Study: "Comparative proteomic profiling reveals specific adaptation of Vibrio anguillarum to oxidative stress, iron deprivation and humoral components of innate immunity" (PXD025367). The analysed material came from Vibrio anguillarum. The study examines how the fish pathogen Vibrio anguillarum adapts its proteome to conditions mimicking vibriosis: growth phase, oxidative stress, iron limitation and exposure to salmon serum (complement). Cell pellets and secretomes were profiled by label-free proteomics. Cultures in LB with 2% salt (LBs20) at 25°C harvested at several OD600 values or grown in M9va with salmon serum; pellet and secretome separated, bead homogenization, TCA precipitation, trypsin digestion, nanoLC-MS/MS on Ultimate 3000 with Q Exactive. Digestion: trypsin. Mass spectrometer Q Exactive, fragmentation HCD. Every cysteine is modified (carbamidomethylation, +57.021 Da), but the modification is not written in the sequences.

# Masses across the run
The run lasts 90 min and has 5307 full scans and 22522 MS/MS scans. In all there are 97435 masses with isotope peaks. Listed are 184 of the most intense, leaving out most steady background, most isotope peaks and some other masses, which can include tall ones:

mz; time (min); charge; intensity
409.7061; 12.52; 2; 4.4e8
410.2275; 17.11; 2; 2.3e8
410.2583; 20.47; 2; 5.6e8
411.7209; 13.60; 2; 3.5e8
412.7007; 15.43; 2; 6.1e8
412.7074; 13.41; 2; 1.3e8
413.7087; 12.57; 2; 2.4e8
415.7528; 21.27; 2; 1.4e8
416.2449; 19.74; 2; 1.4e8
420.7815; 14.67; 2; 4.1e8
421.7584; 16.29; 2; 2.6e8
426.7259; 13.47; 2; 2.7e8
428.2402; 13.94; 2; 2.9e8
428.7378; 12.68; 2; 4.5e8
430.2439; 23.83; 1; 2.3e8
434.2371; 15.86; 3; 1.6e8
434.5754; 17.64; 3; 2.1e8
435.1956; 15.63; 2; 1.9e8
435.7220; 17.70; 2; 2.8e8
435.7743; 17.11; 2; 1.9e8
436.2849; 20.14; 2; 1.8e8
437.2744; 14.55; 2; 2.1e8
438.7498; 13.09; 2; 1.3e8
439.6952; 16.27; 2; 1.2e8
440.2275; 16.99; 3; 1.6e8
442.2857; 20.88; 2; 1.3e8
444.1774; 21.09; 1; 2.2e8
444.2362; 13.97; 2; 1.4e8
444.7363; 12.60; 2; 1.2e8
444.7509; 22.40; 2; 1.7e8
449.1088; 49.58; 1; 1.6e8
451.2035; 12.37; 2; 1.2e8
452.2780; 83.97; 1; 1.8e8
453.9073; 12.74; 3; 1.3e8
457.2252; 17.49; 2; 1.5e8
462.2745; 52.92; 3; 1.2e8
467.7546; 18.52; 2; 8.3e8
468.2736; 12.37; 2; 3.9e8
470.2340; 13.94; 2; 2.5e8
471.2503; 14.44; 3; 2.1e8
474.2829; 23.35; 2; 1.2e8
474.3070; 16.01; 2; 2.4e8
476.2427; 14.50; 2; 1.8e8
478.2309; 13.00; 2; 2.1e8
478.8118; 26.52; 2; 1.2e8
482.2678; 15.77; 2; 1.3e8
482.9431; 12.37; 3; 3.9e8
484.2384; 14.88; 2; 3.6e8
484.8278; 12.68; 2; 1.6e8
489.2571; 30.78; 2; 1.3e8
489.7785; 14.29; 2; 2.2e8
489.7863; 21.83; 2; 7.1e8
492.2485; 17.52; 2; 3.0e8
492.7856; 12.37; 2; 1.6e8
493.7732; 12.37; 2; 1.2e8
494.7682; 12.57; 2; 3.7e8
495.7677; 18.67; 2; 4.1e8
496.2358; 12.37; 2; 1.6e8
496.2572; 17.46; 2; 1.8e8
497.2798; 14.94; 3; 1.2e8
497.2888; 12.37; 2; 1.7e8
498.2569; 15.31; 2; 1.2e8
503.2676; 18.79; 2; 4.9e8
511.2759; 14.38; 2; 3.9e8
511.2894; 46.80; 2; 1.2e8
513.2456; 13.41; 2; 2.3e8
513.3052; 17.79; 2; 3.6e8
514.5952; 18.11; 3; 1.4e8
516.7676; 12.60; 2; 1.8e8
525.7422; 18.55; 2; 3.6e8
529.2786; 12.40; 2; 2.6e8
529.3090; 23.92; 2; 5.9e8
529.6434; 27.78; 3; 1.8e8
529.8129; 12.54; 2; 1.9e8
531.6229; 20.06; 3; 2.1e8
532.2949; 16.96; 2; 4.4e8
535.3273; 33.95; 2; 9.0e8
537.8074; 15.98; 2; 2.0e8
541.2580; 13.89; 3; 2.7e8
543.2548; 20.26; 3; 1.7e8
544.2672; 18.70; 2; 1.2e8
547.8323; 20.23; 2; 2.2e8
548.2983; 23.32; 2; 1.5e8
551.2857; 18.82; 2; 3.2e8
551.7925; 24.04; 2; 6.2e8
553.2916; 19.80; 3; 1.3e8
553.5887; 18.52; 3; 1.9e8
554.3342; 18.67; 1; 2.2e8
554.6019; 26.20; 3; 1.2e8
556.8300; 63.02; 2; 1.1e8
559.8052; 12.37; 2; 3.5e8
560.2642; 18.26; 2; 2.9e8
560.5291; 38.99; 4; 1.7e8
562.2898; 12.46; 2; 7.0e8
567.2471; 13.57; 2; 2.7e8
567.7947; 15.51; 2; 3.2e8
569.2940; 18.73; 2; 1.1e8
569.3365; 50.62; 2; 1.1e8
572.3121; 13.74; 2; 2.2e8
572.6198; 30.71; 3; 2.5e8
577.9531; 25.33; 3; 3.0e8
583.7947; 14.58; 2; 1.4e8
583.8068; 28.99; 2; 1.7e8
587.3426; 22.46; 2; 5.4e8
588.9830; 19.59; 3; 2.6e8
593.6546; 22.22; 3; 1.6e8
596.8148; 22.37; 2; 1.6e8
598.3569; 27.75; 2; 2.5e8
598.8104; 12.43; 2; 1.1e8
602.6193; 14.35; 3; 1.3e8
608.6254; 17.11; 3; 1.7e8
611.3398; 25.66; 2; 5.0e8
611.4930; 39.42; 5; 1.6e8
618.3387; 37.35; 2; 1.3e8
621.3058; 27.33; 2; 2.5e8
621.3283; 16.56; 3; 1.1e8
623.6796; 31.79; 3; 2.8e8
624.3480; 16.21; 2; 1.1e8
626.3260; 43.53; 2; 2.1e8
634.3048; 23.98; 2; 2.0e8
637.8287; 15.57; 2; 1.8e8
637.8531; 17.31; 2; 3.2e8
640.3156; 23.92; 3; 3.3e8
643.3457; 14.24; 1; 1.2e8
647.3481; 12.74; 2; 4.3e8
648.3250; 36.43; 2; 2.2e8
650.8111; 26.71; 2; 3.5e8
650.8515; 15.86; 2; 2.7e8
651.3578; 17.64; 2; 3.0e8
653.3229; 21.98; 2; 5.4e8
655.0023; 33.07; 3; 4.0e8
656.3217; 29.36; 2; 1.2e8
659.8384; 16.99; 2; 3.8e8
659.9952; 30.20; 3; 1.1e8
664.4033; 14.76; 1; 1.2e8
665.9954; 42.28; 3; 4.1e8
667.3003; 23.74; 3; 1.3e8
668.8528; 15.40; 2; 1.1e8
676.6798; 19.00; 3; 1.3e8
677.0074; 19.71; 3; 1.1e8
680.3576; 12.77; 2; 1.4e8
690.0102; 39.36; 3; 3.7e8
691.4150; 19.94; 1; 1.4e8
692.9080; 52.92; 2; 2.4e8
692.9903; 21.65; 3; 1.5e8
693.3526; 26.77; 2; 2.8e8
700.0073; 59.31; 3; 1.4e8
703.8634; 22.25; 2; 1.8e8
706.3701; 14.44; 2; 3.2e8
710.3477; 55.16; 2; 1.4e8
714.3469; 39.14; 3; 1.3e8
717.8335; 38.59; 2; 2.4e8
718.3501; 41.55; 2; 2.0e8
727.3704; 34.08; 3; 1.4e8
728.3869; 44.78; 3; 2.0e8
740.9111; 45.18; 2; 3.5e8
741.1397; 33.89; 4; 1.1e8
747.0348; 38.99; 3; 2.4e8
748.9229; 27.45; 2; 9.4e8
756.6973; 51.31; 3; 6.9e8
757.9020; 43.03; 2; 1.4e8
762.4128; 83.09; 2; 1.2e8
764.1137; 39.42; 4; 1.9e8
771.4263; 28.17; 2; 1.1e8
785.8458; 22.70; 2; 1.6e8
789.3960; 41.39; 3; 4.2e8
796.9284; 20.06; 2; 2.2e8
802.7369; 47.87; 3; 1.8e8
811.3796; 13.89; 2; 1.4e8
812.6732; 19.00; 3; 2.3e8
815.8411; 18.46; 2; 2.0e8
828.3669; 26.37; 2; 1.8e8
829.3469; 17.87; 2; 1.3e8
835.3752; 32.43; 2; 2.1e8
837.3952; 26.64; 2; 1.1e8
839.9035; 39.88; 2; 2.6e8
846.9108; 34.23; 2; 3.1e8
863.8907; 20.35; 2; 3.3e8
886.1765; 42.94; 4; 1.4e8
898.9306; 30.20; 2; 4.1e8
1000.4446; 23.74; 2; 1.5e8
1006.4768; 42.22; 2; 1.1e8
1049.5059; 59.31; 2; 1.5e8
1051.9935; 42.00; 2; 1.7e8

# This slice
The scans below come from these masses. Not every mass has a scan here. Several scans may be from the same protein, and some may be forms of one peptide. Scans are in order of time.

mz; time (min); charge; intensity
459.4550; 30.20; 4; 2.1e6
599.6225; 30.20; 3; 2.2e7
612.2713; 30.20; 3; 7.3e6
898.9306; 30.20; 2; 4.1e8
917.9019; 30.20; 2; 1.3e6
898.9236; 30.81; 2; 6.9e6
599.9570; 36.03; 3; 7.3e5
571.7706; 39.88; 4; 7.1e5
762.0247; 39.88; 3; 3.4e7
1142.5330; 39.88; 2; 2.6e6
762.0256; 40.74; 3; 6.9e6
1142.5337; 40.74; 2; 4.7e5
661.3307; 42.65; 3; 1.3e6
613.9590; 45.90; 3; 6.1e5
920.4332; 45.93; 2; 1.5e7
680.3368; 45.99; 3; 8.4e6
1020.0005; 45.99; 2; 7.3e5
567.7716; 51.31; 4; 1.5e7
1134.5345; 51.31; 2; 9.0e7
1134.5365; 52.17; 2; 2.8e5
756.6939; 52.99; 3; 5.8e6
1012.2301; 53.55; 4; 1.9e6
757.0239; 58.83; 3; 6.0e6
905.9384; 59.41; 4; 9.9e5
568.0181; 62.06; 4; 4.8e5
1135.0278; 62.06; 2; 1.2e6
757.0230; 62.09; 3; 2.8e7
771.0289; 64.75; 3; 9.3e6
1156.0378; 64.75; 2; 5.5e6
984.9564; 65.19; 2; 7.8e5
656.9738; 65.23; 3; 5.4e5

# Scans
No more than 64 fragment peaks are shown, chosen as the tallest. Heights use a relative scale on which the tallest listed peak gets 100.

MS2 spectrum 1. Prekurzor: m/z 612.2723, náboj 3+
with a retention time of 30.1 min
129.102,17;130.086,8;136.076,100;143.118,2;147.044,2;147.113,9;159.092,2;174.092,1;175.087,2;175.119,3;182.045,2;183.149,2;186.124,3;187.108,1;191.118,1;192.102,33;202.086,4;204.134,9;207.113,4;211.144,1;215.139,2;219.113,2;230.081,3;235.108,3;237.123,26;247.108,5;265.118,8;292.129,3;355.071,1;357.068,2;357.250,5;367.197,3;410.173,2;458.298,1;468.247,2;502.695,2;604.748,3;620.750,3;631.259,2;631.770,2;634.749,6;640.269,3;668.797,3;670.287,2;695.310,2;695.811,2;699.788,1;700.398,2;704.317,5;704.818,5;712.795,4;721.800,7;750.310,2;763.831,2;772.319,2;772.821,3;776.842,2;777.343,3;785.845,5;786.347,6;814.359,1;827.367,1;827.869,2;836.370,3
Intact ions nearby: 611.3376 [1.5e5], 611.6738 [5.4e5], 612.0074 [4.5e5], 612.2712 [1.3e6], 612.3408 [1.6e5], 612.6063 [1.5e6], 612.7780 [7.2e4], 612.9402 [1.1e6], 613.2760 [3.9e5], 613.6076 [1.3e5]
Best candidate: YTYAGIGGNFGEVTYGK plus a calcium ion in place of two protons (+37.947 Da), site not determined
How sure: strong
Protein: Major outer membrane protein OmpU (ompU, Q8GD13)
Peak annotations: 129.102 (y1-H2O), 130.086 (y1-NH3), 136.076 (Imm-Y), 147.113 (y1), 186.124 (y2-H2O), 187.108 (y2-NH3), 204.134 (y2), 207.113 (internal YA-CO), 235.108 (internal YA), 237.123 (a2), 247.108 (b2-H2O), 265.118 (b2), 292.129 (internal YAG), 367.197 (y3), 410.173 (b3-H2O), 468.247 (y4), 631.770 (y12-NH3++), 668.797 (y13++), 695.310 (y14-H2O++), 695.811 (y14-H2O++ iso1), 704.317 (y14++), 704.818 (y14++ iso1), 776.842 (y15-H2O++), 777.343 (y15-H2O++ iso1), 785.845 (y15++), 786.347 (y15++ iso1), 827.367 (y16-H2O++), 827.869 (y16-H2O++ iso1), 836.370 (y16++)

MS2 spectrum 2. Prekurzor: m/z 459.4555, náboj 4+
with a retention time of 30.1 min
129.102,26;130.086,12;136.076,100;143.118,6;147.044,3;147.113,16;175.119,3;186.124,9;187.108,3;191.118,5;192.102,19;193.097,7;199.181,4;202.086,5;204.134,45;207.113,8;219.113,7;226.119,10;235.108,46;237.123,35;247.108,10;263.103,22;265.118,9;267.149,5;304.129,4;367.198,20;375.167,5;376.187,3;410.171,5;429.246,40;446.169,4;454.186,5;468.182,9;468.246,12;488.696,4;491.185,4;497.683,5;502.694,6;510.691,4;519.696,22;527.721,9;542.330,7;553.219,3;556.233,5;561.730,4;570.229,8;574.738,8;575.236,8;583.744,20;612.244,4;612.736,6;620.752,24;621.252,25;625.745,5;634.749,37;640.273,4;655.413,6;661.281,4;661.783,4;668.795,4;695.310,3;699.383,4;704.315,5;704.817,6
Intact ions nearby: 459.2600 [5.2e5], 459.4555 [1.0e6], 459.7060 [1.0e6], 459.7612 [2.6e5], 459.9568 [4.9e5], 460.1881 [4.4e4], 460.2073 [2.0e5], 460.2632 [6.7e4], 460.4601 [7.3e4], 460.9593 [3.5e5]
The same neutral mass as scan 1, at another charge and at about the same time. Shared peaks include scan 1's b2, y1, y2, y3, y4, y13++ and y14++.
Best candidate: YTYAGIGGNFGEVTYGK with a calcium ion in place of two protons (+37.947 Da) (unlocalised)
How sure: strong
Protein: Major outer membrane protein OmpU (ompU, Q8GD13)
Peak annotations: 129.102 (y1-H2O), 130.086 (y1-NH3), 136.076 (Imm-Y), 147.113 (y1), 186.124 (y2-H2O), 187.108 (y2-NH3), 204.134 (y2), 207.113 (internal YA-CO), 235.108 (internal YA), 237.123 (a2), 247.108 (b2-H2O), 265.118 (b2), 367.198 (y3), 410.171 (b3-H2O), 468.246 (y4), 574.738 (y11-H2O++), 575.236 (y11-H2O++ iso1), 583.744 (y11++), 668.795 (y13++), 695.310 (y14-H2O++), 704.315 (y14++), 704.817 (y14++ iso1)

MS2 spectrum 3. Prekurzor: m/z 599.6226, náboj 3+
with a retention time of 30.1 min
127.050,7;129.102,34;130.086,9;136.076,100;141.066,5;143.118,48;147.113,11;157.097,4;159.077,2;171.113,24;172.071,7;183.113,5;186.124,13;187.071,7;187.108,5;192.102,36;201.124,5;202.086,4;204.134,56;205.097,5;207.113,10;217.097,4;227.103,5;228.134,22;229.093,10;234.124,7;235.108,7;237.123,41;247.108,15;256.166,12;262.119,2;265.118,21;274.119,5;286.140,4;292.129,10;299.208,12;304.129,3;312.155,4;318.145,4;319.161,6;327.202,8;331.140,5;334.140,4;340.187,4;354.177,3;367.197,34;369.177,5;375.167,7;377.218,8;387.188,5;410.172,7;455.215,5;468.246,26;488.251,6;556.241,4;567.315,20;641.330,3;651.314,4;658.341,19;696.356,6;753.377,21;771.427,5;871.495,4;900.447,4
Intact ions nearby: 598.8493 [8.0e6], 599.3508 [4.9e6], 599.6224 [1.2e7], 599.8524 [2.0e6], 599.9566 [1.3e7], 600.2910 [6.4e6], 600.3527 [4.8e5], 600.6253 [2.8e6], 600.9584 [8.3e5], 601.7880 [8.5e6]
Compared with scan 2, this peptide measures about 37.95 Da lighter. Recurring here: scan 2's b2, y1, y2, y3 and y4.
Best candidate: YTYAGIGGNFGEVTYGK
How sure: very strong
Protein: Major outer membrane protein OmpU (ompU, Q8GD13)
Peak annotations: 129.102 (y1-H2O), 130.086 (y1-NH3), 136.076 (Imm-Y), 143.118 (internal GI-CO), 147.113 (y1), 159.077 (internal GE-CO), 171.113 (internal GI), 172.071 (internal GN), 183.113 (internal VT-H2O), 186.124 (y2-H2O), 187.071 (internal GE), 187.108 (y2-NH3), 201.124 (internal VT), 204.134 (y2), 205.097 (internal FG), 207.113 (internal YA-CO), 228.134 (internal GIG), 229.093 (internal GGN), 234.124 (internal NF-CO), 235.108 (internal YA), 237.123 (a2), 247.108 (b2-H2O), 262.119 (internal NF), 265.118 (b2), 286.140 (internal GEV), 292.129 (internal YAG), 334.140 (internal FGE), 367.197 (y3), 387.188 (internal GEVT), 410.172 (b3-H2O), 468.246 (y4), 556.241 (b5), 567.315 (y5), 651.314 (b6-H2O), 696.356 (y6), 753.377 (y7), 900.447 (y8)

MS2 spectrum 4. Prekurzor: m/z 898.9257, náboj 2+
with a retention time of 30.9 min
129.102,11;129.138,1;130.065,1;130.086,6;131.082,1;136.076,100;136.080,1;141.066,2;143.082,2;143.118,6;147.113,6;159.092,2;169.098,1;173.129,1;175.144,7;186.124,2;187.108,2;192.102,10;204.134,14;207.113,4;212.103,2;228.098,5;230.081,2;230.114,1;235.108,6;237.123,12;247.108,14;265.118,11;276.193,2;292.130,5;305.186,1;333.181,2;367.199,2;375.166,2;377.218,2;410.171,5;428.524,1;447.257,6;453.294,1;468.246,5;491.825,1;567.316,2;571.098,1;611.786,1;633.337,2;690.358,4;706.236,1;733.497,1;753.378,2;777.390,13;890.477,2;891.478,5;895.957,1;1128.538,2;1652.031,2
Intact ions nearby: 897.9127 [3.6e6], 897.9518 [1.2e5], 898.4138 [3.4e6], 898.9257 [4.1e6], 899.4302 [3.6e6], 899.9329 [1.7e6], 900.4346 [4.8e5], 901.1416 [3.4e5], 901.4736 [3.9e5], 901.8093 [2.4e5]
The same neutral mass as scan 3, in a different charge state. The peaks in common include scan 3's b2, y1, y2, y3, y4, y5 and y7.
Best candidate: YTYAGIGGNFGEVTYGK
How sure: strong
Protein: Major outer membrane protein OmpU (ompU, Q8GD13)
Peak annotations: 129.102 (y1-H2O), 130.086 (y1-NH3), 136.076 (Imm-Y), 147.113 (y1), 186.124 (y2-H2O), 187.108 (y2-NH3), 204.134 (y2), 207.113 (internal YA-CO), 235.108 (internal YA), 237.123 (a2), 247.108 (b2-H2O), 265.118 (b2), 292.130 (internal YAG), 367.199 (y3), 410.171 (b3-H2O), 468.246 (y4), 567.316 (y5), 753.378 (y7), 1128.538 (y11)

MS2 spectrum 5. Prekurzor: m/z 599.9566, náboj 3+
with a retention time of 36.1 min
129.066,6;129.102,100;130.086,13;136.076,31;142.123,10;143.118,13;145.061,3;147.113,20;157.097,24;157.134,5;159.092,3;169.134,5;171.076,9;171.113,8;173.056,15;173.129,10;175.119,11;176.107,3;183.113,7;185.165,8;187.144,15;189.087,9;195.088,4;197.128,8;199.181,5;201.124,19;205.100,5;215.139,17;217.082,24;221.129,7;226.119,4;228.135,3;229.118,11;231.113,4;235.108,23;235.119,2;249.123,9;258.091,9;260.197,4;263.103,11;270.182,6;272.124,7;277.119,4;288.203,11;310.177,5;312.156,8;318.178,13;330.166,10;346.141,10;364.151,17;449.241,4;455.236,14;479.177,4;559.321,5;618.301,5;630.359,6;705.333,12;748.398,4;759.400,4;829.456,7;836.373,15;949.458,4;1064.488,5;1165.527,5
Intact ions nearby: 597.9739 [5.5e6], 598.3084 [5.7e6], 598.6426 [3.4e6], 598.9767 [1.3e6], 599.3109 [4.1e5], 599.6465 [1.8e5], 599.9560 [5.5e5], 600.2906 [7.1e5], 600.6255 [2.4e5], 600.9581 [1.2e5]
Best candidate: GVITDFTDIMSYHGNK
How sure: very strong
Protein: Major outer membrane protein OmpU (ompU, Q8GD13)
Peak annotations: 129.102 (a2), 130.086 (y1-NH3), 136.076 (Imm-Y), 147.113 (y1), 157.097 (b2), 270.182 (b3), 312.156 (internal ITD-H2O), 318.178 (y3), 330.166 (internal ITD), 346.141 (internal TDF-H2O), 364.151 (internal TDF), 455.236 (y4), 479.177 (internal DFTD), 618.301 (y5), 705.333 (y6), 836.373 (y7), 949.458 (y8), 1064.488 (y9), 1165.527 (y10)

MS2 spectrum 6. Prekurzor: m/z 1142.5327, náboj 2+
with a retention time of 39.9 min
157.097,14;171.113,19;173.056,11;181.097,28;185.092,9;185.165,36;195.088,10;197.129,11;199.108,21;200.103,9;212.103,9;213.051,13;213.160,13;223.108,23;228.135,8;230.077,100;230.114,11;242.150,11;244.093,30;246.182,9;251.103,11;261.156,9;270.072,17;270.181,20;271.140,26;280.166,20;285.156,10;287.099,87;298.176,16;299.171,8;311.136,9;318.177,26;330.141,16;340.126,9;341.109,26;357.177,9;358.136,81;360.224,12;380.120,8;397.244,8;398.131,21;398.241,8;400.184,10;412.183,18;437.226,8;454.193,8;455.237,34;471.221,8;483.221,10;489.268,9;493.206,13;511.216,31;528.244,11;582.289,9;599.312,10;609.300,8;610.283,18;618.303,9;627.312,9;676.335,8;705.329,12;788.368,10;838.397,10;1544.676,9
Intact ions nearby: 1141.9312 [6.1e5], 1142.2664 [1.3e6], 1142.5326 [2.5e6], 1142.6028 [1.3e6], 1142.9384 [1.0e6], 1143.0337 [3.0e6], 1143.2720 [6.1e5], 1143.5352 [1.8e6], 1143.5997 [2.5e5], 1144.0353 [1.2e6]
Against scan 5, this peptide measures about 486.20 Da heavier. Recurring here: scan 5's y3, y4, y5 and y6.
Best candidate: NDGALGVITDFTDIM(+15.99)SYHGNK
How sure: very strong
Protein: Major outer membrane protein OmpU (ompU, Q8GD13)
Peak annotations: 157.097 (internal GV), 171.113 (internal LG), 173.056 (internal DG), 185.165 (internal VI-CO), 195.088 (internal HG), 213.051 (b2-NH3), 213.160 (internal VI), 223.108 (internal SY-CO), 230.077 (b2), 242.150 (internal GAL), 244.093 (internal DGA), 251.103 (internal SY), 261.156 (y2), 270.072 (b3-NH3), 270.181 (internal LGV), 287.099 (b3), 299.171 (internal GALG), 318.177 (y3), 330.141 (a4), 340.126 (b4-H2O), 341.109 (b4-NH3), 357.177 (internal DGAL), 358.136 (b4), 437.226 (y4-H2O), 454.193 (b5-NH3), 455.237 (y4), 471.221 (b5), 511.216 (b6-NH3), 528.244 (b6), 599.312 (a7), 609.300 (b7-H2O), 610.283 (b7-NH3), 618.303 (y5), 627.312 (b7), 705.329 (y6), 788.368 (y7-CH4SO), 1544.676 (y13)

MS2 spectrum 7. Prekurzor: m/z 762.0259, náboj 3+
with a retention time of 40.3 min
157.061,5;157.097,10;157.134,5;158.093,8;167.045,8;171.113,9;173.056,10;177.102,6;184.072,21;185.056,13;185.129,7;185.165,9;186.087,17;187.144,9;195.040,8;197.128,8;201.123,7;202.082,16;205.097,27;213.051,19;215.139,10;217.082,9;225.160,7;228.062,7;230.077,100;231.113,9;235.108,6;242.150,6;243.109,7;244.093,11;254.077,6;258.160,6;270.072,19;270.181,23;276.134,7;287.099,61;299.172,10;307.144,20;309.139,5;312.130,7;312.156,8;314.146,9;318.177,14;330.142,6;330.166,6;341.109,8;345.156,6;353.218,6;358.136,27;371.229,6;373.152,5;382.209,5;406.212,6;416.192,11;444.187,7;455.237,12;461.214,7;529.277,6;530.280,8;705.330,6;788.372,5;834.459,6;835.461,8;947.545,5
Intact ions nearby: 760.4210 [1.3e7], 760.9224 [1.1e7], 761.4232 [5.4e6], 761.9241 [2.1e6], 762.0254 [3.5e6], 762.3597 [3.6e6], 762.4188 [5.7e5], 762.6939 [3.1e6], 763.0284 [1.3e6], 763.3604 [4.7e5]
Same neutral mass as scan 6, in a different charge state and at about the same time. The peaks in common include that scan's b2, b3, b4, y3, y4 and y6.
Best candidate: NDGALGVITDFTDIM(+15.99)SYHGNK
How sure: strong
Protein: Major outer membrane protein OmpU (ompU, Q8GD13)
Peak annotations: 202.082 (a2), 213.051 (b2-NH3), 230.077 (b2), 242.150 (internal GAL), 244.093 (internal DGA), 270.072 (b3-NH3), 270.181 (internal LGV), 287.099 (b3), 299.172 (internal GALG), 312.156 (internal ITD-H2O), 318.177 (y3), 330.142 (a4), 330.166 (internal ITD), 341.109 (b4-NH3), 358.136 (b4), 371.229 (internal GVIT), 455.237 (y4), 705.330 (y6), 788.372 (y7-CH4SO)

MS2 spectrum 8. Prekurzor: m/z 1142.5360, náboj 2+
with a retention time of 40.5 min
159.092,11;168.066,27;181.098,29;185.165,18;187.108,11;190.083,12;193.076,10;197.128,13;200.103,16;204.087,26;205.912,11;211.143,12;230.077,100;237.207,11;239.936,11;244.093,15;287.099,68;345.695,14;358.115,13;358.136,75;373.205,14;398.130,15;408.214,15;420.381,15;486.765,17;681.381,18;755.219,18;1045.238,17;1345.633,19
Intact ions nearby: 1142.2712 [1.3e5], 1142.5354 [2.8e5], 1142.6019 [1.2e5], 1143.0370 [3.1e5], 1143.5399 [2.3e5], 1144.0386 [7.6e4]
Same neutral mass as scan 7, at another charge and at about the same time. Recurring here: that scan's b2, b3 and b4.
Best candidate: NDGALGVITDFTDIM(+15.99)SYHGNK
How sure: weak
Protein: Major outer membrane protein OmpU (ompU, Q8GD13), if the peptide is right
Peak annotations: 230.077 (b2), 244.093 (internal DGA), 287.099 (b3), 358.136 (b4)

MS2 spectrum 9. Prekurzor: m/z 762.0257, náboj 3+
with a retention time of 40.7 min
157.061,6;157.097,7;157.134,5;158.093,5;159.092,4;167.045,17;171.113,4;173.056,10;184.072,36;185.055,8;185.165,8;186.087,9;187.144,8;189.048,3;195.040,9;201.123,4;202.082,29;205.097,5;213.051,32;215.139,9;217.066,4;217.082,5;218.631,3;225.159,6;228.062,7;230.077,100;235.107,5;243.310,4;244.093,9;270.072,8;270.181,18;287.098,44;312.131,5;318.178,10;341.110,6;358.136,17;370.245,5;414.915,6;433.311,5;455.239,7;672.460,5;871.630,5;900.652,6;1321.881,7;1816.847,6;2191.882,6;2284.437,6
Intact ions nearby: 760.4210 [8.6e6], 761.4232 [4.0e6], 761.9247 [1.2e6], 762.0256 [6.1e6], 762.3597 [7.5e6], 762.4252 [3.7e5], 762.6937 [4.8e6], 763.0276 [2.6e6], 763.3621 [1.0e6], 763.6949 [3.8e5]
Same precursor as scan 7 and at about the same time. The peaks in common include that scan's b2, b3, b4, y3 and y4.
Best candidate: NDGALGVITDFTDIM(+15.99)SYHGNK
How sure: strong
Protein: Major outer membrane protein OmpU (ompU, Q8GD13)
Peak annotations: 157.097 (internal GV), 171.113 (internal LG), 173.056 (internal DG), 187.144 (internal IT-CO), 202.082 (a2), 213.051 (b2-NH3), 215.139 (internal IT), 217.082 (internal TD), 230.077 (b2), 244.093 (internal DGA), 270.072 (b3-NH3), 270.181 (internal LGV), 287.098 (b3), 318.178 (y3), 341.110 (b4-NH3), 358.136 (b4), 455.239 (y4)

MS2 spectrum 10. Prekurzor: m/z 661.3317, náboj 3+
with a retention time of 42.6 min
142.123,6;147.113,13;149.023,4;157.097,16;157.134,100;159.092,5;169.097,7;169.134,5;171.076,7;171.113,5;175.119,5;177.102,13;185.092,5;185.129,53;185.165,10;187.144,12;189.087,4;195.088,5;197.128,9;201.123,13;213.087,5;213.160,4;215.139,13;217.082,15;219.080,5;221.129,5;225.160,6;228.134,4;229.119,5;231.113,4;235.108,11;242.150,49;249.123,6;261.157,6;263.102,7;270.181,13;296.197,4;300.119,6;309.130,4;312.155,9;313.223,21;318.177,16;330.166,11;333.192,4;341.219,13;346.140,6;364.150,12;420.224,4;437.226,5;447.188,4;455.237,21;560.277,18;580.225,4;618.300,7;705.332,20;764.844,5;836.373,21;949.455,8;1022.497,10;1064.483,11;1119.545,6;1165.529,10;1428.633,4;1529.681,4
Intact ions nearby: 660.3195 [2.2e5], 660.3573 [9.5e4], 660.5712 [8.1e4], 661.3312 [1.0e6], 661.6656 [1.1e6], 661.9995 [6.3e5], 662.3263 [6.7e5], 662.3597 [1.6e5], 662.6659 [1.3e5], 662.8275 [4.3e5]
Compared with scan 5, the neutral mass is about 184.13 Da heavier. Recurring here: that scan's y3, y4, y5, y6, y7, y8, y9 and y10. Moved by the same mass: scan 5's b2 to 341.219 (b4 here).
Best candidate: ALGVITDFTDIMSYHGNK
How sure: very strong
Protein: Major outer membrane protein OmpU (ompU, Q8GD13)
Peak annotations: 147.113 (y1), 157.097 (internal GV), 157.134 (a2), 171.113 (internal LG), 185.129 (b2), 185.165 (internal VI-CO), 187.144 (internal IT-CO), 189.087 (internal TD-CO), 195.088 (internal HG), 197.128 (internal IT-H2O), 201.123 (internal DI-CO), 213.160 (internal VI), 215.139 (internal IT), 217.082 (internal TD), 219.080 (internal MS), 221.129 (internal FT-CO), 229.119 (internal DI), 231.113 (internal FT-H2O), 235.108 (internal DF-CO), 242.150 (b3), 249.123 (internal FT), 261.157 (y2), 263.102 (internal DF), 270.181 (internal LGV), 309.130 (internal HGN), 312.155 (internal ITD-H2O), 313.223 (a4), 318.177 (y3), 330.166 (internal ITD), 341.219 (b4), 346.140 (internal TDF-H2O), 364.150 (internal TDF), 437.226 (y4-H2O), 447.188 (internal DIMS), 455.237 (y4), 618.300 (y5), 705.332 (y6), 764.844 (y13++), 836.373 (y7), 949.455 (y8), 1064.483 (y9), 1165.529 (y10)

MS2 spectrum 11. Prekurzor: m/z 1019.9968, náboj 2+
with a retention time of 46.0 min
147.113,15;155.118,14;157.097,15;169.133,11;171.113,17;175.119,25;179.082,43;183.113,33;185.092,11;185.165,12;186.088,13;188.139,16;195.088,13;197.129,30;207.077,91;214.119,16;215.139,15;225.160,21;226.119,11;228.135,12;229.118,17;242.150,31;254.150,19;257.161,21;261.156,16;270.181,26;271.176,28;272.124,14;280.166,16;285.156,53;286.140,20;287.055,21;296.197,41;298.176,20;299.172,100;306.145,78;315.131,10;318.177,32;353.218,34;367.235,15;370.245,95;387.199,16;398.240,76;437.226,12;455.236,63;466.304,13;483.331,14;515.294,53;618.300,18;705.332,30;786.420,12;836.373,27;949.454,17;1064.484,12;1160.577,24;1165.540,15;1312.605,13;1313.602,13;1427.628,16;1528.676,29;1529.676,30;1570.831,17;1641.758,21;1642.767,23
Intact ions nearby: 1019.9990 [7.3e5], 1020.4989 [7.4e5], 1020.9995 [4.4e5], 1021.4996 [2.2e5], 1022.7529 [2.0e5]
Relative to scan 10, this peptide measures about 57.01 Da heavier. Recurring here: scan 10's y3, y4, y5, y6, y7, y8, y9 and y10.
Best candidate: GALGVITDFTDIMSYHGNK
How sure: very strong
Protein: Major outer membrane protein OmpU (ompU, Q8GD13)
Peak annotations: 147.113 (y1), 242.150 (b3), 261.156 (y2), 270.181 (internal LGV), 271.176 (a4), 299.172 (b4), 318.177 (y3), 370.245 (a5), 398.240 (b5), 437.226 (y4-H2O), 455.236 (y4), 618.300 (y5), 705.332 (y6), 836.373 (y7), 949.454 (y8), 1064.484 (y9), 1165.540 (y10), 1312.605 (y11), 1313.602 (y11 iso1), 1427.628 (y12), 1528.676 (y13), 1529.676 (y13 iso1), 1641.758 (y14), 1642.767 (y14 iso1)

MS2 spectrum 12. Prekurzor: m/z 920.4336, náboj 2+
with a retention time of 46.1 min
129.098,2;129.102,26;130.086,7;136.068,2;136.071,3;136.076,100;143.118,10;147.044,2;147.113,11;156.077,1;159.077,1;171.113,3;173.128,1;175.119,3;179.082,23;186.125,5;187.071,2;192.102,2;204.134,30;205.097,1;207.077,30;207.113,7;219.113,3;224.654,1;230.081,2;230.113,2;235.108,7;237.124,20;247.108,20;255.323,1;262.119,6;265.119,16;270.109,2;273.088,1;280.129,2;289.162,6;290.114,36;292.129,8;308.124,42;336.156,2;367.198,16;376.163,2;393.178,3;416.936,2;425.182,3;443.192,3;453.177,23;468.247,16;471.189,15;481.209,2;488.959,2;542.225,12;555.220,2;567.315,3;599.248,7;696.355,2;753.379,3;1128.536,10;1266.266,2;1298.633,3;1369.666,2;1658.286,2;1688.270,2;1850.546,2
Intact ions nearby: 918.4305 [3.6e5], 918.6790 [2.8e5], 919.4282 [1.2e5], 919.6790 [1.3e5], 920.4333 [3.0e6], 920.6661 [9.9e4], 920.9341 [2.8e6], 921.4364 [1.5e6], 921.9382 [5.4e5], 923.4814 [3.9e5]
Relative to scan 3, this peptide measures about 43.01 Da heavier. Shared peaks include that scan's y1, y2, y3, y4, y5, y6 and y7. Shifted by that mass: scan 3's b2 to 308.124, b5 to 599.248.
Best candidate: (+43.01)-YTYAGIGGNFGEVTYGK
How sure: strong
Protein: Major outer membrane protein OmpU (ompU, Q8GD13)
Peak annotations: 129.102 (y1-H2O), 130.086 (y1-NH3), 136.076 (Imm-Y), 143.118 (internal GI-CO), 147.113 (y1), 159.077 (internal GE-CO), 171.113 (internal GI), 179.082 (a1), 186.125 (y2-H2O), 187.071 (internal GE), 204.134 (y2), 205.097 (internal FG), 207.077 (b1), 207.113 (internal YA-CO), 235.108 (internal YA), 237.124 (internal TY-CO), 247.108 (internal TY-H2O), 262.119 (internal NF), 265.119 (internal TY), 280.129 (a2), 290.114 (b2-H2O), 292.129 (internal YAG), 308.124 (b2), 336.156 (internal TYA), 367.198 (y3), 376.163 (internal GGNF), 393.178 (internal TYAG), 443.192 (a3), 453.177 (b3-H2O), 468.247 (y4), 471.189 (b3), 542.225 (b4), 567.315 (y5), 599.248 (b5), 696.355 (y6), 753.379 (y7), 1128.536 (y11), 1298.633 (y13), 1369.666 (y14)

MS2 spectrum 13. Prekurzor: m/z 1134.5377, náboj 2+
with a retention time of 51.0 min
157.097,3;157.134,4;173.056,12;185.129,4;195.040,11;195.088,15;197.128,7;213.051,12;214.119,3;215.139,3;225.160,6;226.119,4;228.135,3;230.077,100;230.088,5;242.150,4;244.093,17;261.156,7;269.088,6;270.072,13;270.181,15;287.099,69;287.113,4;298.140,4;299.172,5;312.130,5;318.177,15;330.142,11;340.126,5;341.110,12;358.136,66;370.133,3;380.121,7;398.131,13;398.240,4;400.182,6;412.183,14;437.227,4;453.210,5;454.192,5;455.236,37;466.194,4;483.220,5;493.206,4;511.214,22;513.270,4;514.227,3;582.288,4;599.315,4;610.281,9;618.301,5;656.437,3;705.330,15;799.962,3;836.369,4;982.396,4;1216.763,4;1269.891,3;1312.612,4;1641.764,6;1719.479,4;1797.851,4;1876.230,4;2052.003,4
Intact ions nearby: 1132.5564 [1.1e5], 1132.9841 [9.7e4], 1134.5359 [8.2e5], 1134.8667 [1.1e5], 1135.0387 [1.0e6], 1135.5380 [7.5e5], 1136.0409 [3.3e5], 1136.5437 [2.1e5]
Compared with scan 6, this peptide measures about 15.99 Da lighter. The peaks in common include that scan's b2, b3, b4, y2, y3, y4, y5 and y6.
Best candidate: NDGALGVITDFTDIMSYHGNK
How sure: very strong
Protein: Major outer membrane protein OmpU (ompU, Q8GD13)
Peak annotations: 157.097 (internal GV), 157.134 (internal AL-CO), 173.056 (internal DG), 185.129 (internal AL), 195.088 (internal HG), 197.128 (internal IT-H2O), 213.051 (b2-NH3), 215.139 (internal IT), 230.077 (b2), 242.150 (internal GAL), 244.093 (internal DGA), 261.156 (y2), 269.088 (b3-H2O), 270.072 (b3-NH3), 270.181 (internal LGV), 287.099 (b3), 299.172 (internal GALG), 318.177 (y3), 330.142 (a4), 340.126 (b4-H2O), 341.110 (b4-NH3), 358.136 (b4), 437.227 (y4-H2O), 453.210 (b5-H2O), 454.192 (b5-NH3), 455.236 (y4), 511.214 (b6-NH3), 610.281 (b7-NH3), 618.301 (y5), 705.330 (y6), 836.369 (y7), 1641.764 (y14), 1797.851 (y16)

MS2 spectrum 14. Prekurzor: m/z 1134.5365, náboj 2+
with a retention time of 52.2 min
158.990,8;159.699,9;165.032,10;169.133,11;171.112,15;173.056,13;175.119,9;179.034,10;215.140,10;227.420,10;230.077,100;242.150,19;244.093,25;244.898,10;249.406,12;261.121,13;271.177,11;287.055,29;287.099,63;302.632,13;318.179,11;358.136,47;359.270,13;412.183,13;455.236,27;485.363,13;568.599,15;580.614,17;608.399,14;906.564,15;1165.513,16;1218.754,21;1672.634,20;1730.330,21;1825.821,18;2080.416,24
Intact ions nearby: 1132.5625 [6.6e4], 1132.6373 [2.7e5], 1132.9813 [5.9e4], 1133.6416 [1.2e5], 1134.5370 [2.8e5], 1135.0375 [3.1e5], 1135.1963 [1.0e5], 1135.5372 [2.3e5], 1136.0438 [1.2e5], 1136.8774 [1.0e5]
Same precursor as scan 13. The peaks in common include scan 13's b2, b3, b4, y3 and y4.
Best candidate: NDGALGVITDFTDIMSYHGNK
How sure: strong
Protein: Major outer membrane protein OmpU (ompU, Q8GD13)
Peak annotations: 230.077 (b2), 242.150 (internal GAL), 244.093 (internal DGA), 287.099 (b3), 318.179 (y3), 358.136 (b4), 455.236 (y4)

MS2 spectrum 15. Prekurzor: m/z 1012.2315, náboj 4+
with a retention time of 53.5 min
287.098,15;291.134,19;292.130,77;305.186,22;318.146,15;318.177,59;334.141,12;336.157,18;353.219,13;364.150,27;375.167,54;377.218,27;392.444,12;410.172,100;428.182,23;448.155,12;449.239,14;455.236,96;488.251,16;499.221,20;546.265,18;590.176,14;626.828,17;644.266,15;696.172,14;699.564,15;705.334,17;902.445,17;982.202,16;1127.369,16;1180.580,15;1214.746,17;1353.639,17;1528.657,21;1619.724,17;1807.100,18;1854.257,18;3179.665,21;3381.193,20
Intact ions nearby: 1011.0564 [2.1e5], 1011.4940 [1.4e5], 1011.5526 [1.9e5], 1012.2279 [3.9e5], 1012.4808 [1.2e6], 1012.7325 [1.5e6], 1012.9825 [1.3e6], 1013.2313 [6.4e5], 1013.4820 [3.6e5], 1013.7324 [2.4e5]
Compared with scan 13, the neutral mass is about 1777.84 Da heavier. The peaks in common include that scan's y3, y4 and y6.
Best candidate: YTYAGIGGNFGEVTYGKNDGALGVITDFTDIMSYHGNK
How sure: weak
Protein: Major outer membrane protein OmpU (ompU, Q8GD13), if the peptide is right
Peak annotations: 287.098 (internal NDG), 292.130 (internal YAG), 318.146 (internal TYA-H2O), 318.177 (y3), 334.141 (internal FGE), 336.157 (internal TYA), 364.150 (internal TDF), 410.172 (b3-H2O), 428.182 (b3), 455.236 (y4), 499.221 (b4), 705.334 (y6), 1528.657 (y13)

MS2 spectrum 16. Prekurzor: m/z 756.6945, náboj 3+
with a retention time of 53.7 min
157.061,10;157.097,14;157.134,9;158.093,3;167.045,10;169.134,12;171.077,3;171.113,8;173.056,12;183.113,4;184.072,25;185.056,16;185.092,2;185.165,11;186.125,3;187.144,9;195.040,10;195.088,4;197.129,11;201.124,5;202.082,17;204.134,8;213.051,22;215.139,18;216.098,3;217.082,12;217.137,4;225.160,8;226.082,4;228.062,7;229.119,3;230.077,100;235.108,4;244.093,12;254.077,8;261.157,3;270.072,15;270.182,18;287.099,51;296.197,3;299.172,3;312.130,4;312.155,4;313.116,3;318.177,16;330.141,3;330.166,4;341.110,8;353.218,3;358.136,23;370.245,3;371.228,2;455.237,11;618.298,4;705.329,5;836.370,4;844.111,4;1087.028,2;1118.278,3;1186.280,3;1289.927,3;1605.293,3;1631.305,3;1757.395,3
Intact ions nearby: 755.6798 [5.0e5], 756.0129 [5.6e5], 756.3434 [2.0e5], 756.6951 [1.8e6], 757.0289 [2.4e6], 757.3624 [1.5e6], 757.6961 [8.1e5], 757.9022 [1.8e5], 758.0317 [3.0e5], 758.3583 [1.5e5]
The same neutral mass as scan 13, at another charge, but 3 min later. Recurring here: scan 13's b3, b4, y2, y3, y4, y5, y6 and y7.
Best candidate: NDGALGVITDFTDIMSYHGNK
How sure: strong
Protein: Major outer membrane protein OmpU (ompU, Q8GD13)
Peak annotations: 157.097 (internal GV), 171.113 (internal LG), 173.056 (internal DG), 187.144 (internal IT-CO), 195.088 (internal HG), 197.129 (internal IT-H2O), 201.124 (internal DI-CO), 202.082 (a2), 213.051 (b2-NH3), 215.139 (internal IT), 217.082 (internal TD), 229.119 (internal DI), 230.077 (b2), 244.093 (internal DGA), 261.157 (y2), 270.072 (b3-NH3), 270.182 (internal LGV), 287.099 (b3), 299.172 (internal GALG), 312.155 (internal ITD-H2O), 318.177 (y3), 330.141 (a4), 330.166 (internal ITD), 341.110 (b4-NH3), 358.136 (b4), 371.228 (internal GVIT), 455.237 (y4), 618.298 (y5), 705.329 (y6), 836.370 (y7)

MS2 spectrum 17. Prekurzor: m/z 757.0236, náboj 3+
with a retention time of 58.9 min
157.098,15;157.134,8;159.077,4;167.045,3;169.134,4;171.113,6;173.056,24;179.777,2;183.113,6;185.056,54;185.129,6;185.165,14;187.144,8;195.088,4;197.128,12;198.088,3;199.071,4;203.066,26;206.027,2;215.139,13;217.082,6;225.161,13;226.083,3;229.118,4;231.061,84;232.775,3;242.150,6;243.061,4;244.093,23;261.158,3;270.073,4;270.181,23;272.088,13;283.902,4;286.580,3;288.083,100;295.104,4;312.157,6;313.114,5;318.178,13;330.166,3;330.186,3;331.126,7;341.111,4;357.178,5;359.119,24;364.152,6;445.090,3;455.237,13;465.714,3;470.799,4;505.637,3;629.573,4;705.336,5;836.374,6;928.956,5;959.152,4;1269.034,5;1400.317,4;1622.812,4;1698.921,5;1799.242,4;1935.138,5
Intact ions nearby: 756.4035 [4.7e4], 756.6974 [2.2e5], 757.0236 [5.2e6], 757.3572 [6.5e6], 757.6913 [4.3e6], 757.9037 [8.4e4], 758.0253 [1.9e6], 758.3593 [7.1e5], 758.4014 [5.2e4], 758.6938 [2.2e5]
Relative to scan 16, this peptide measures about 0.99 Da heavier. The peaks in common include that scan's y2, y3, y4, y6 and y7. Shifted by that mass: that scan's b2 to 231.061, b3 to 288.083, b4 to 359.119.
Best candidate: N(+0.98)DGALGVITDFTDIMSYHGNK
How sure: strong
Protein: Major outer membrane protein OmpU (ompU, Q8GD13)
Peak annotations: 157.098 (internal GV), 157.134 (internal AL-CO), 171.113 (internal LG), 173.056 (internal DG), 185.129 (internal AL), 187.144 (internal IT-CO), 195.088 (internal HG), 197.128 (internal IT-H2O), 199.071 (internal TD-H2O), 203.066 (a2), 215.139 (internal IT), 217.082 (internal TD), 229.118 (internal DI), 231.061 (b2), 242.150 (internal GAL), 244.093 (internal DGA), 261.158 (y2), 270.073 (b3-H2O), 270.181 (internal LGV), 288.083 (b3), 312.157 (internal ITD-H2O), 318.178 (y3), 330.166 (internal ITD), 331.126 (a4), 341.111 (b4-H2O), 357.178 (internal DGAL), 359.119 (b4), 364.152 (internal TDF), 455.237 (y4), 705.336 (y6), 836.374 (y7)

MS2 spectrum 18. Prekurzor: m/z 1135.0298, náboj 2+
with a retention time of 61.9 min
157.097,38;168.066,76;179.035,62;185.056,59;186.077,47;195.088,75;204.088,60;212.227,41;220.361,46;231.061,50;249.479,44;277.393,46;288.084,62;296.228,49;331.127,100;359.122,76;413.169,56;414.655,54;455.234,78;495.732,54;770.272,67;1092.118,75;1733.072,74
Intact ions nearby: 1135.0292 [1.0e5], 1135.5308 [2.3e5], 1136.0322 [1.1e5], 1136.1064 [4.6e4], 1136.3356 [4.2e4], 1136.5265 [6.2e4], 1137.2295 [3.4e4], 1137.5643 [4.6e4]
Same neutral mass as scan 17, in a different charge state, but 3 min later. Recurring here: that scan's b2, b3, b4 and y4.
Best candidate: N(+0.98)DGALGVITDFTDIMSYHGNK
How sure: weak
Protein: Major outer membrane protein OmpU (ompU, Q8GD13), if the peptide is right
Peak annotations: 231.061 (b2), 288.084 (b3), 331.127 (a4), 359.122 (b4), 455.234 (y4)

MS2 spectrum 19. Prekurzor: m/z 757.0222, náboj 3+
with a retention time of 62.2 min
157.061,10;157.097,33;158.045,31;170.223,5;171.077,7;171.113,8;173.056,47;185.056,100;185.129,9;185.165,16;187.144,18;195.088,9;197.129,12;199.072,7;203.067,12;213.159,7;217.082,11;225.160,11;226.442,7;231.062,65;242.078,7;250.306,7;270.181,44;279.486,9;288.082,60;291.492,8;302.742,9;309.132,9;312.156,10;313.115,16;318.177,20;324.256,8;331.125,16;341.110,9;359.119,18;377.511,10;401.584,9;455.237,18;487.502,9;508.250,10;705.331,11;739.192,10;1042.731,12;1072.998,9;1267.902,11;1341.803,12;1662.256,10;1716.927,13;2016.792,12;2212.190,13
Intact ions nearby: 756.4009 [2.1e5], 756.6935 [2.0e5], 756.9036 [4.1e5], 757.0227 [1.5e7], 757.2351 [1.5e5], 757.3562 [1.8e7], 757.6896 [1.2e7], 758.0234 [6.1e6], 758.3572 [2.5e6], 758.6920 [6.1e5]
The same precursor as scan 17, but 3 min later. Recurring here: scan 17's b2, b3, b4, y3, y4 and y6.
Best candidate: N(+0.98)DGALGVITDFTDIMSYHGNK
How sure: strong
Protein: Major outer membrane protein OmpU (ompU, Q8GD13)
Peak annotations: 203.067 (a2), 231.062 (b2), 270.181 (internal LGV), 288.082 (b3), 309.132 (internal HGN), 318.177 (y3), 331.125 (a4), 341.110 (b4-H2O), 359.119 (b4), 455.237 (y4), 705.331 (y6)

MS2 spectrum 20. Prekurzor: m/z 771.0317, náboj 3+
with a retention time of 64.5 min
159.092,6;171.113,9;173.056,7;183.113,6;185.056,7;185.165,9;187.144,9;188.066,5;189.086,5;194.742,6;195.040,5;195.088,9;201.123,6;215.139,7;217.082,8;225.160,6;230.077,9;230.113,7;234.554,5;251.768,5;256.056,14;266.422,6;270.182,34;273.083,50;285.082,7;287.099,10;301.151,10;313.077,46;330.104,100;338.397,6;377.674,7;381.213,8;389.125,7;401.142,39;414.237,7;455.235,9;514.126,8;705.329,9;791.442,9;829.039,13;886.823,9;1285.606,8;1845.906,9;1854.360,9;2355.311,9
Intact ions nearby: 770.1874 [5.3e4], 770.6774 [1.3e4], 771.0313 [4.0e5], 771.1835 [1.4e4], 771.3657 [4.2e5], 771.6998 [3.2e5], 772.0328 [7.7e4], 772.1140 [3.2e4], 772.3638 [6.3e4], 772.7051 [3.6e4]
Best candidate: (+43.01)-NDGALGVITDFTDIMSYHGNK
How sure: very weak
Protein: Major outer membrane protein OmpU (ompU, Q8GD13), if the peptide is right
Peak annotations: 171.113 (internal LG), 173.056 (internal DG), 187.144 (internal IT-CO), 189.086 (internal TD-CO), 195.088 (internal HG), 215.139 (internal IT), 217.082 (internal TD), 256.056 (b2-NH3), 270.182 (internal LGV), 273.083 (b2), 301.151 (y3-NH3), 313.077 (b3-NH3), 330.104 (b3), 401.142 (b4), 455.235 (y4), 705.329 (y6)

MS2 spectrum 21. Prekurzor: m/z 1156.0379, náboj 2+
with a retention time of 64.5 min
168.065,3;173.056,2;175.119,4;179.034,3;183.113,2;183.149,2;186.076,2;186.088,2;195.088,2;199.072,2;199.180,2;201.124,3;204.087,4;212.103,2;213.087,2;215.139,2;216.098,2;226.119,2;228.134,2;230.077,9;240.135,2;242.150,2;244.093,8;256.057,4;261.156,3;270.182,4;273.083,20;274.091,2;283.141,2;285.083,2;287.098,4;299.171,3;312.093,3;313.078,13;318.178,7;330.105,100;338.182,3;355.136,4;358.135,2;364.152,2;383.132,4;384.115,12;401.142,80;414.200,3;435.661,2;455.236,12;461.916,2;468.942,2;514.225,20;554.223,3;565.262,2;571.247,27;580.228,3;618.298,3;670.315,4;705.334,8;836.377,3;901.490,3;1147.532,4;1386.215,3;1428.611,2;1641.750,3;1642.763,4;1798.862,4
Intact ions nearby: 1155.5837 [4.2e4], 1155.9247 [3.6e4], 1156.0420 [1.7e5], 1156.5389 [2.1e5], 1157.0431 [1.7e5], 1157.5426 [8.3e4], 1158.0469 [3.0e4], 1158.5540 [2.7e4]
Against scan 16, the neutral mass is about 43.00 Da heavier. Shared peaks include scan 16's y2, y3, y4, y5, y6 and y7. Moved by the same mass: that scan's b2 to 273.083, b3 to 330.105, b4 to 401.142.
Best candidate: (+43.01)-NDGALGVITDFTDIMSYHGNK
How sure: strong
Protein: Major outer membrane protein OmpU (ompU, Q8GD13)
Peak annotations: 173.056 (internal DG), 195.088 (internal HG), 215.139 (internal IT), 242.150 (internal GAL), 244.093 (internal DGA), 256.057 (b2-NH3), 261.156 (y2), 270.182 (internal LGV), 273.083 (b2), 299.171 (internal GALG), 312.093 (b3-H2O), 313.078 (b3-NH3), 318.178 (y3), 330.105 (b3), 364.152 (internal TDF), 383.132 (b4-H2O), 384.115 (b4-NH3), 401.142 (b4), 455.236 (y4), 514.225 (b5), 554.223 (b6-NH3), 571.247 (b6), 618.298 (y5), 670.315 (b7), 705.334 (y6), 836.377 (y7), 1147.532 (p-NH3++), 1641.750 (y14), 1642.763 (y14 iso1)

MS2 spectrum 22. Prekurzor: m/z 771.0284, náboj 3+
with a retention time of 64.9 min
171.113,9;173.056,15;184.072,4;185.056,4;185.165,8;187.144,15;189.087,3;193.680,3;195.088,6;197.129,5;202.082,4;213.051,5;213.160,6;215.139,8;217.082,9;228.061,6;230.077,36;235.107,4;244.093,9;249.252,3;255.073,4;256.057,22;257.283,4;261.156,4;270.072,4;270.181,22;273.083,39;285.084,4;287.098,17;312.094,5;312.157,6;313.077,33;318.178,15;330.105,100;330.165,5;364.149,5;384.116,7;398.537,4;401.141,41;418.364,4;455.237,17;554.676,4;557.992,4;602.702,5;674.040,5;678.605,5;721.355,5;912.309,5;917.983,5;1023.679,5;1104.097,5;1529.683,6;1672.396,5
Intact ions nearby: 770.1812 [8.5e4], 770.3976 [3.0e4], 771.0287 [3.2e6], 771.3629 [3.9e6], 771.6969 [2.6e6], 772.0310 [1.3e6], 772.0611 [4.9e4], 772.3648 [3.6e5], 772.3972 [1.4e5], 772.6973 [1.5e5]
Best candidate: (+43.01)-NDGALGVITDFTDIMSYHGNK
How sure: very weak
Protein: Major outer membrane protein OmpU (ompU, Q8GD13), if the peptide is right
Peak annotations: 171.113 (internal LG), 173.056 (internal DG), 185.165 (internal VI-CO), 187.144 (internal IT-CO), 189.087 (internal TD-CO), 195.088 (internal HG), 197.129 (internal IT-H2O), 213.160 (internal VI), 215.139 (internal IT), 217.082 (internal TD), 244.093 (internal DGA), 255.073 (b2-H2O), 256.057 (b2-NH3), 261.156 (y2), 270.181 (internal LGV), 273.083 (b2), 312.094 (b3-H2O), 312.157 (internal ITD-H2O), 313.077 (b3-NH3), 318.178 (y3), 330.105 (b3), 330.165 (internal ITD), 364.149 (internal TDF), 384.116 (b4-NH3), 401.141 (b4), 455.237 (y4)

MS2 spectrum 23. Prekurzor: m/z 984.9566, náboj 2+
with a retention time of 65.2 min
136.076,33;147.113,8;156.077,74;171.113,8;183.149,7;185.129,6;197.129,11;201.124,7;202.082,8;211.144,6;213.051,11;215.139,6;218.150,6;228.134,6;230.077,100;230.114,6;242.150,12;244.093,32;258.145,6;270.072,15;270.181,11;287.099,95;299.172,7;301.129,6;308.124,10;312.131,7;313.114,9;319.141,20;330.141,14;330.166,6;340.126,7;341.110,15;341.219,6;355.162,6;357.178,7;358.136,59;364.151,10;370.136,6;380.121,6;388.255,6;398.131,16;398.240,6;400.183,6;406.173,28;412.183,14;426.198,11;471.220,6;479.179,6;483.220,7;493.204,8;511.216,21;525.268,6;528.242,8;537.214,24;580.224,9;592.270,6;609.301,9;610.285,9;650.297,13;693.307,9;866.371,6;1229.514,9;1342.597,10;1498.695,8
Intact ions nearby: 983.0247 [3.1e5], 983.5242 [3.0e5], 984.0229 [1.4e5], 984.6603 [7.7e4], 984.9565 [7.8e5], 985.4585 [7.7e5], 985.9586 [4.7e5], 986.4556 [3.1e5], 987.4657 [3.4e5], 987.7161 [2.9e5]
Compared with scan 14, this peptide measures about 299.16 Da lighter. Shared peaks include that scan's b2, b3 and b4. Moved by the same mass: scan 14's y4 to 156.077 (y1 here).
Best candidate: NDGALGVITDFTDIMSYH
How sure: very strong
Protein: Major outer membrane protein OmpU (ompU, Q8GD13)
Peak annotations: 136.076 (Imm-Y), 156.077 (y1), 171.113 (internal LG), 185.129 (internal AL), 197.129 (internal IT-H2O), 202.082 (a2), 213.051 (b2-NH3), 215.139 (internal IT), 230.077 (b2), 242.150 (internal GAL), 244.093 (internal DGA), 270.072 (b3-NH3), 270.181 (internal LGV), 287.099 (b3), 299.172 (internal GALG), 301.129 (y2-H2O), 319.141 (y2), 330.141 (a4), 330.166 (internal ITD), 340.126 (b4-H2O), 341.110 (b4-NH3), 341.219 (internal ALGV), 357.178 (internal DGAL), 358.136 (b4), 364.151 (internal TDF), 406.173 (y3), 471.220 (b5), 479.179 (internal DFTD), 511.216 (b6-NH3), 528.242 (b6), 537.214 (y4), 609.301 (b7-H2O), 610.285 (b7-NH3), 650.297 (y5), 866.371 (y7), 1229.514 (y10), 1342.597 (y11), 1498.695 (y13)

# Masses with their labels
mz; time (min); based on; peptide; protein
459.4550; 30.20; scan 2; YTYAGIGGNFGEVTYGK with a calcium ion in place of two protons (+37.947 Da) (unlocalised); ompU
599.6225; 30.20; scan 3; YTYAGIGGNFGEVTYGK; ompU
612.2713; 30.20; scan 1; YTYAGIGGNFGEVTYGK + a calcium ion in place of two protons (+37.947 Da) (site open); ompU
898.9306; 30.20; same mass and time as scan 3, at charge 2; YTYAGIGGNFGEVTYGK; ompU
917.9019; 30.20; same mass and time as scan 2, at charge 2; YTYAGIGGNFGEVTYGK with a calcium ion in place of two protons (+37.947 Da); the site is not settled; ompU
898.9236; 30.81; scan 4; YTYAGIGGNFGEVTYGK; ompU
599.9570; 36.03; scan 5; GVITDFTDIMSYHGNK; ompU
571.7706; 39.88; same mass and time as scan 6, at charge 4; NDGALGVITDFTDIM(+15.99)SYHGNK; ompU
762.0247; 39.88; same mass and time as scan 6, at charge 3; NDGALGVITDFTDIM(+15.99)SYHGNK; ompU
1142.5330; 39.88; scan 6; NDGALGVITDFTDIM(+15.99)SYHGNK; ompU
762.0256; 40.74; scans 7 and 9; NDGALGVITDFTDIM(+15.99)SYHGNK; ompU
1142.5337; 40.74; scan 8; NDGALGVITDFTDIM(+15.99)SYHGNK (uncertain); ompU, if the peptide is right
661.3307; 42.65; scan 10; ALGVITDFTDIMSYHGNK; ompU
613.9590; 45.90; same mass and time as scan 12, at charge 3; (+43.01)-YTYAGIGGNFGEVTYGK; ompU
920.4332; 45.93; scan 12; (+43.01)-YTYAGIGGNFGEVTYGK; ompU
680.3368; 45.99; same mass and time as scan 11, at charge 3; GALGVITDFTDIMSYHGNK; ompU
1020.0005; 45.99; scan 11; GALGVITDFTDIMSYHGNK; ompU
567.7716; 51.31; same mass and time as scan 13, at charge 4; NDGALGVITDFTDIMSYHGNK; ompU
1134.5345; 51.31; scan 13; NDGALGVITDFTDIMSYHGNK; ompU
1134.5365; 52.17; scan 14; NDGALGVITDFTDIMSYHGNK; ompU
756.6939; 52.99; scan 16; NDGALGVITDFTDIMSYHGNK; ompU
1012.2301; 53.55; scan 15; YTYAGIGGNFGEVTYGKNDGALGVITDFTDIMSYHGNK (uncertain); ompU, if the peptide is right
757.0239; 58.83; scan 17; N(+0.98)DGALGVITDFTDIMSYHGNK; ompU
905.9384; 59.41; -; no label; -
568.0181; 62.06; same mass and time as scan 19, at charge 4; N(+0.98)DGALGVITDFTDIMSYHGNK; ompU
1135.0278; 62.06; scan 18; N(+0.98)DGALGVITDFTDIMSYHGNK (uncertain); ompU, if the peptide is right
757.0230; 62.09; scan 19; N(+0.98)DGALGVITDFTDIMSYHGNK; ompU
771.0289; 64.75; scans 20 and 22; (+43.01)-NDGALGVITDFTDIMSYHGNK (only a guess); ompU, if the peptide is right
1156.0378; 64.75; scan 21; (+43.01)-NDGALGVITDFTDIMSYHGNK; ompU
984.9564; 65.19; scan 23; NDGALGVITDFTDIMSYH; ompU
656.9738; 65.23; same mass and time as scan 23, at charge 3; NDGALGVITDFTDIMSYH; ompU

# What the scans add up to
- Scans 1, 2, 3, 4, 5, 6, 7, 9, 10, 11, 12, 13, 14, 16, 17, 19, 21 and 23: 6 peptides of Major outer membrane protein OmpU (ompU, Q8GD13). These scans cover residues 97-134 of its 330 residues. Scans 8, 15, 18, 20 and 22 may belong here too.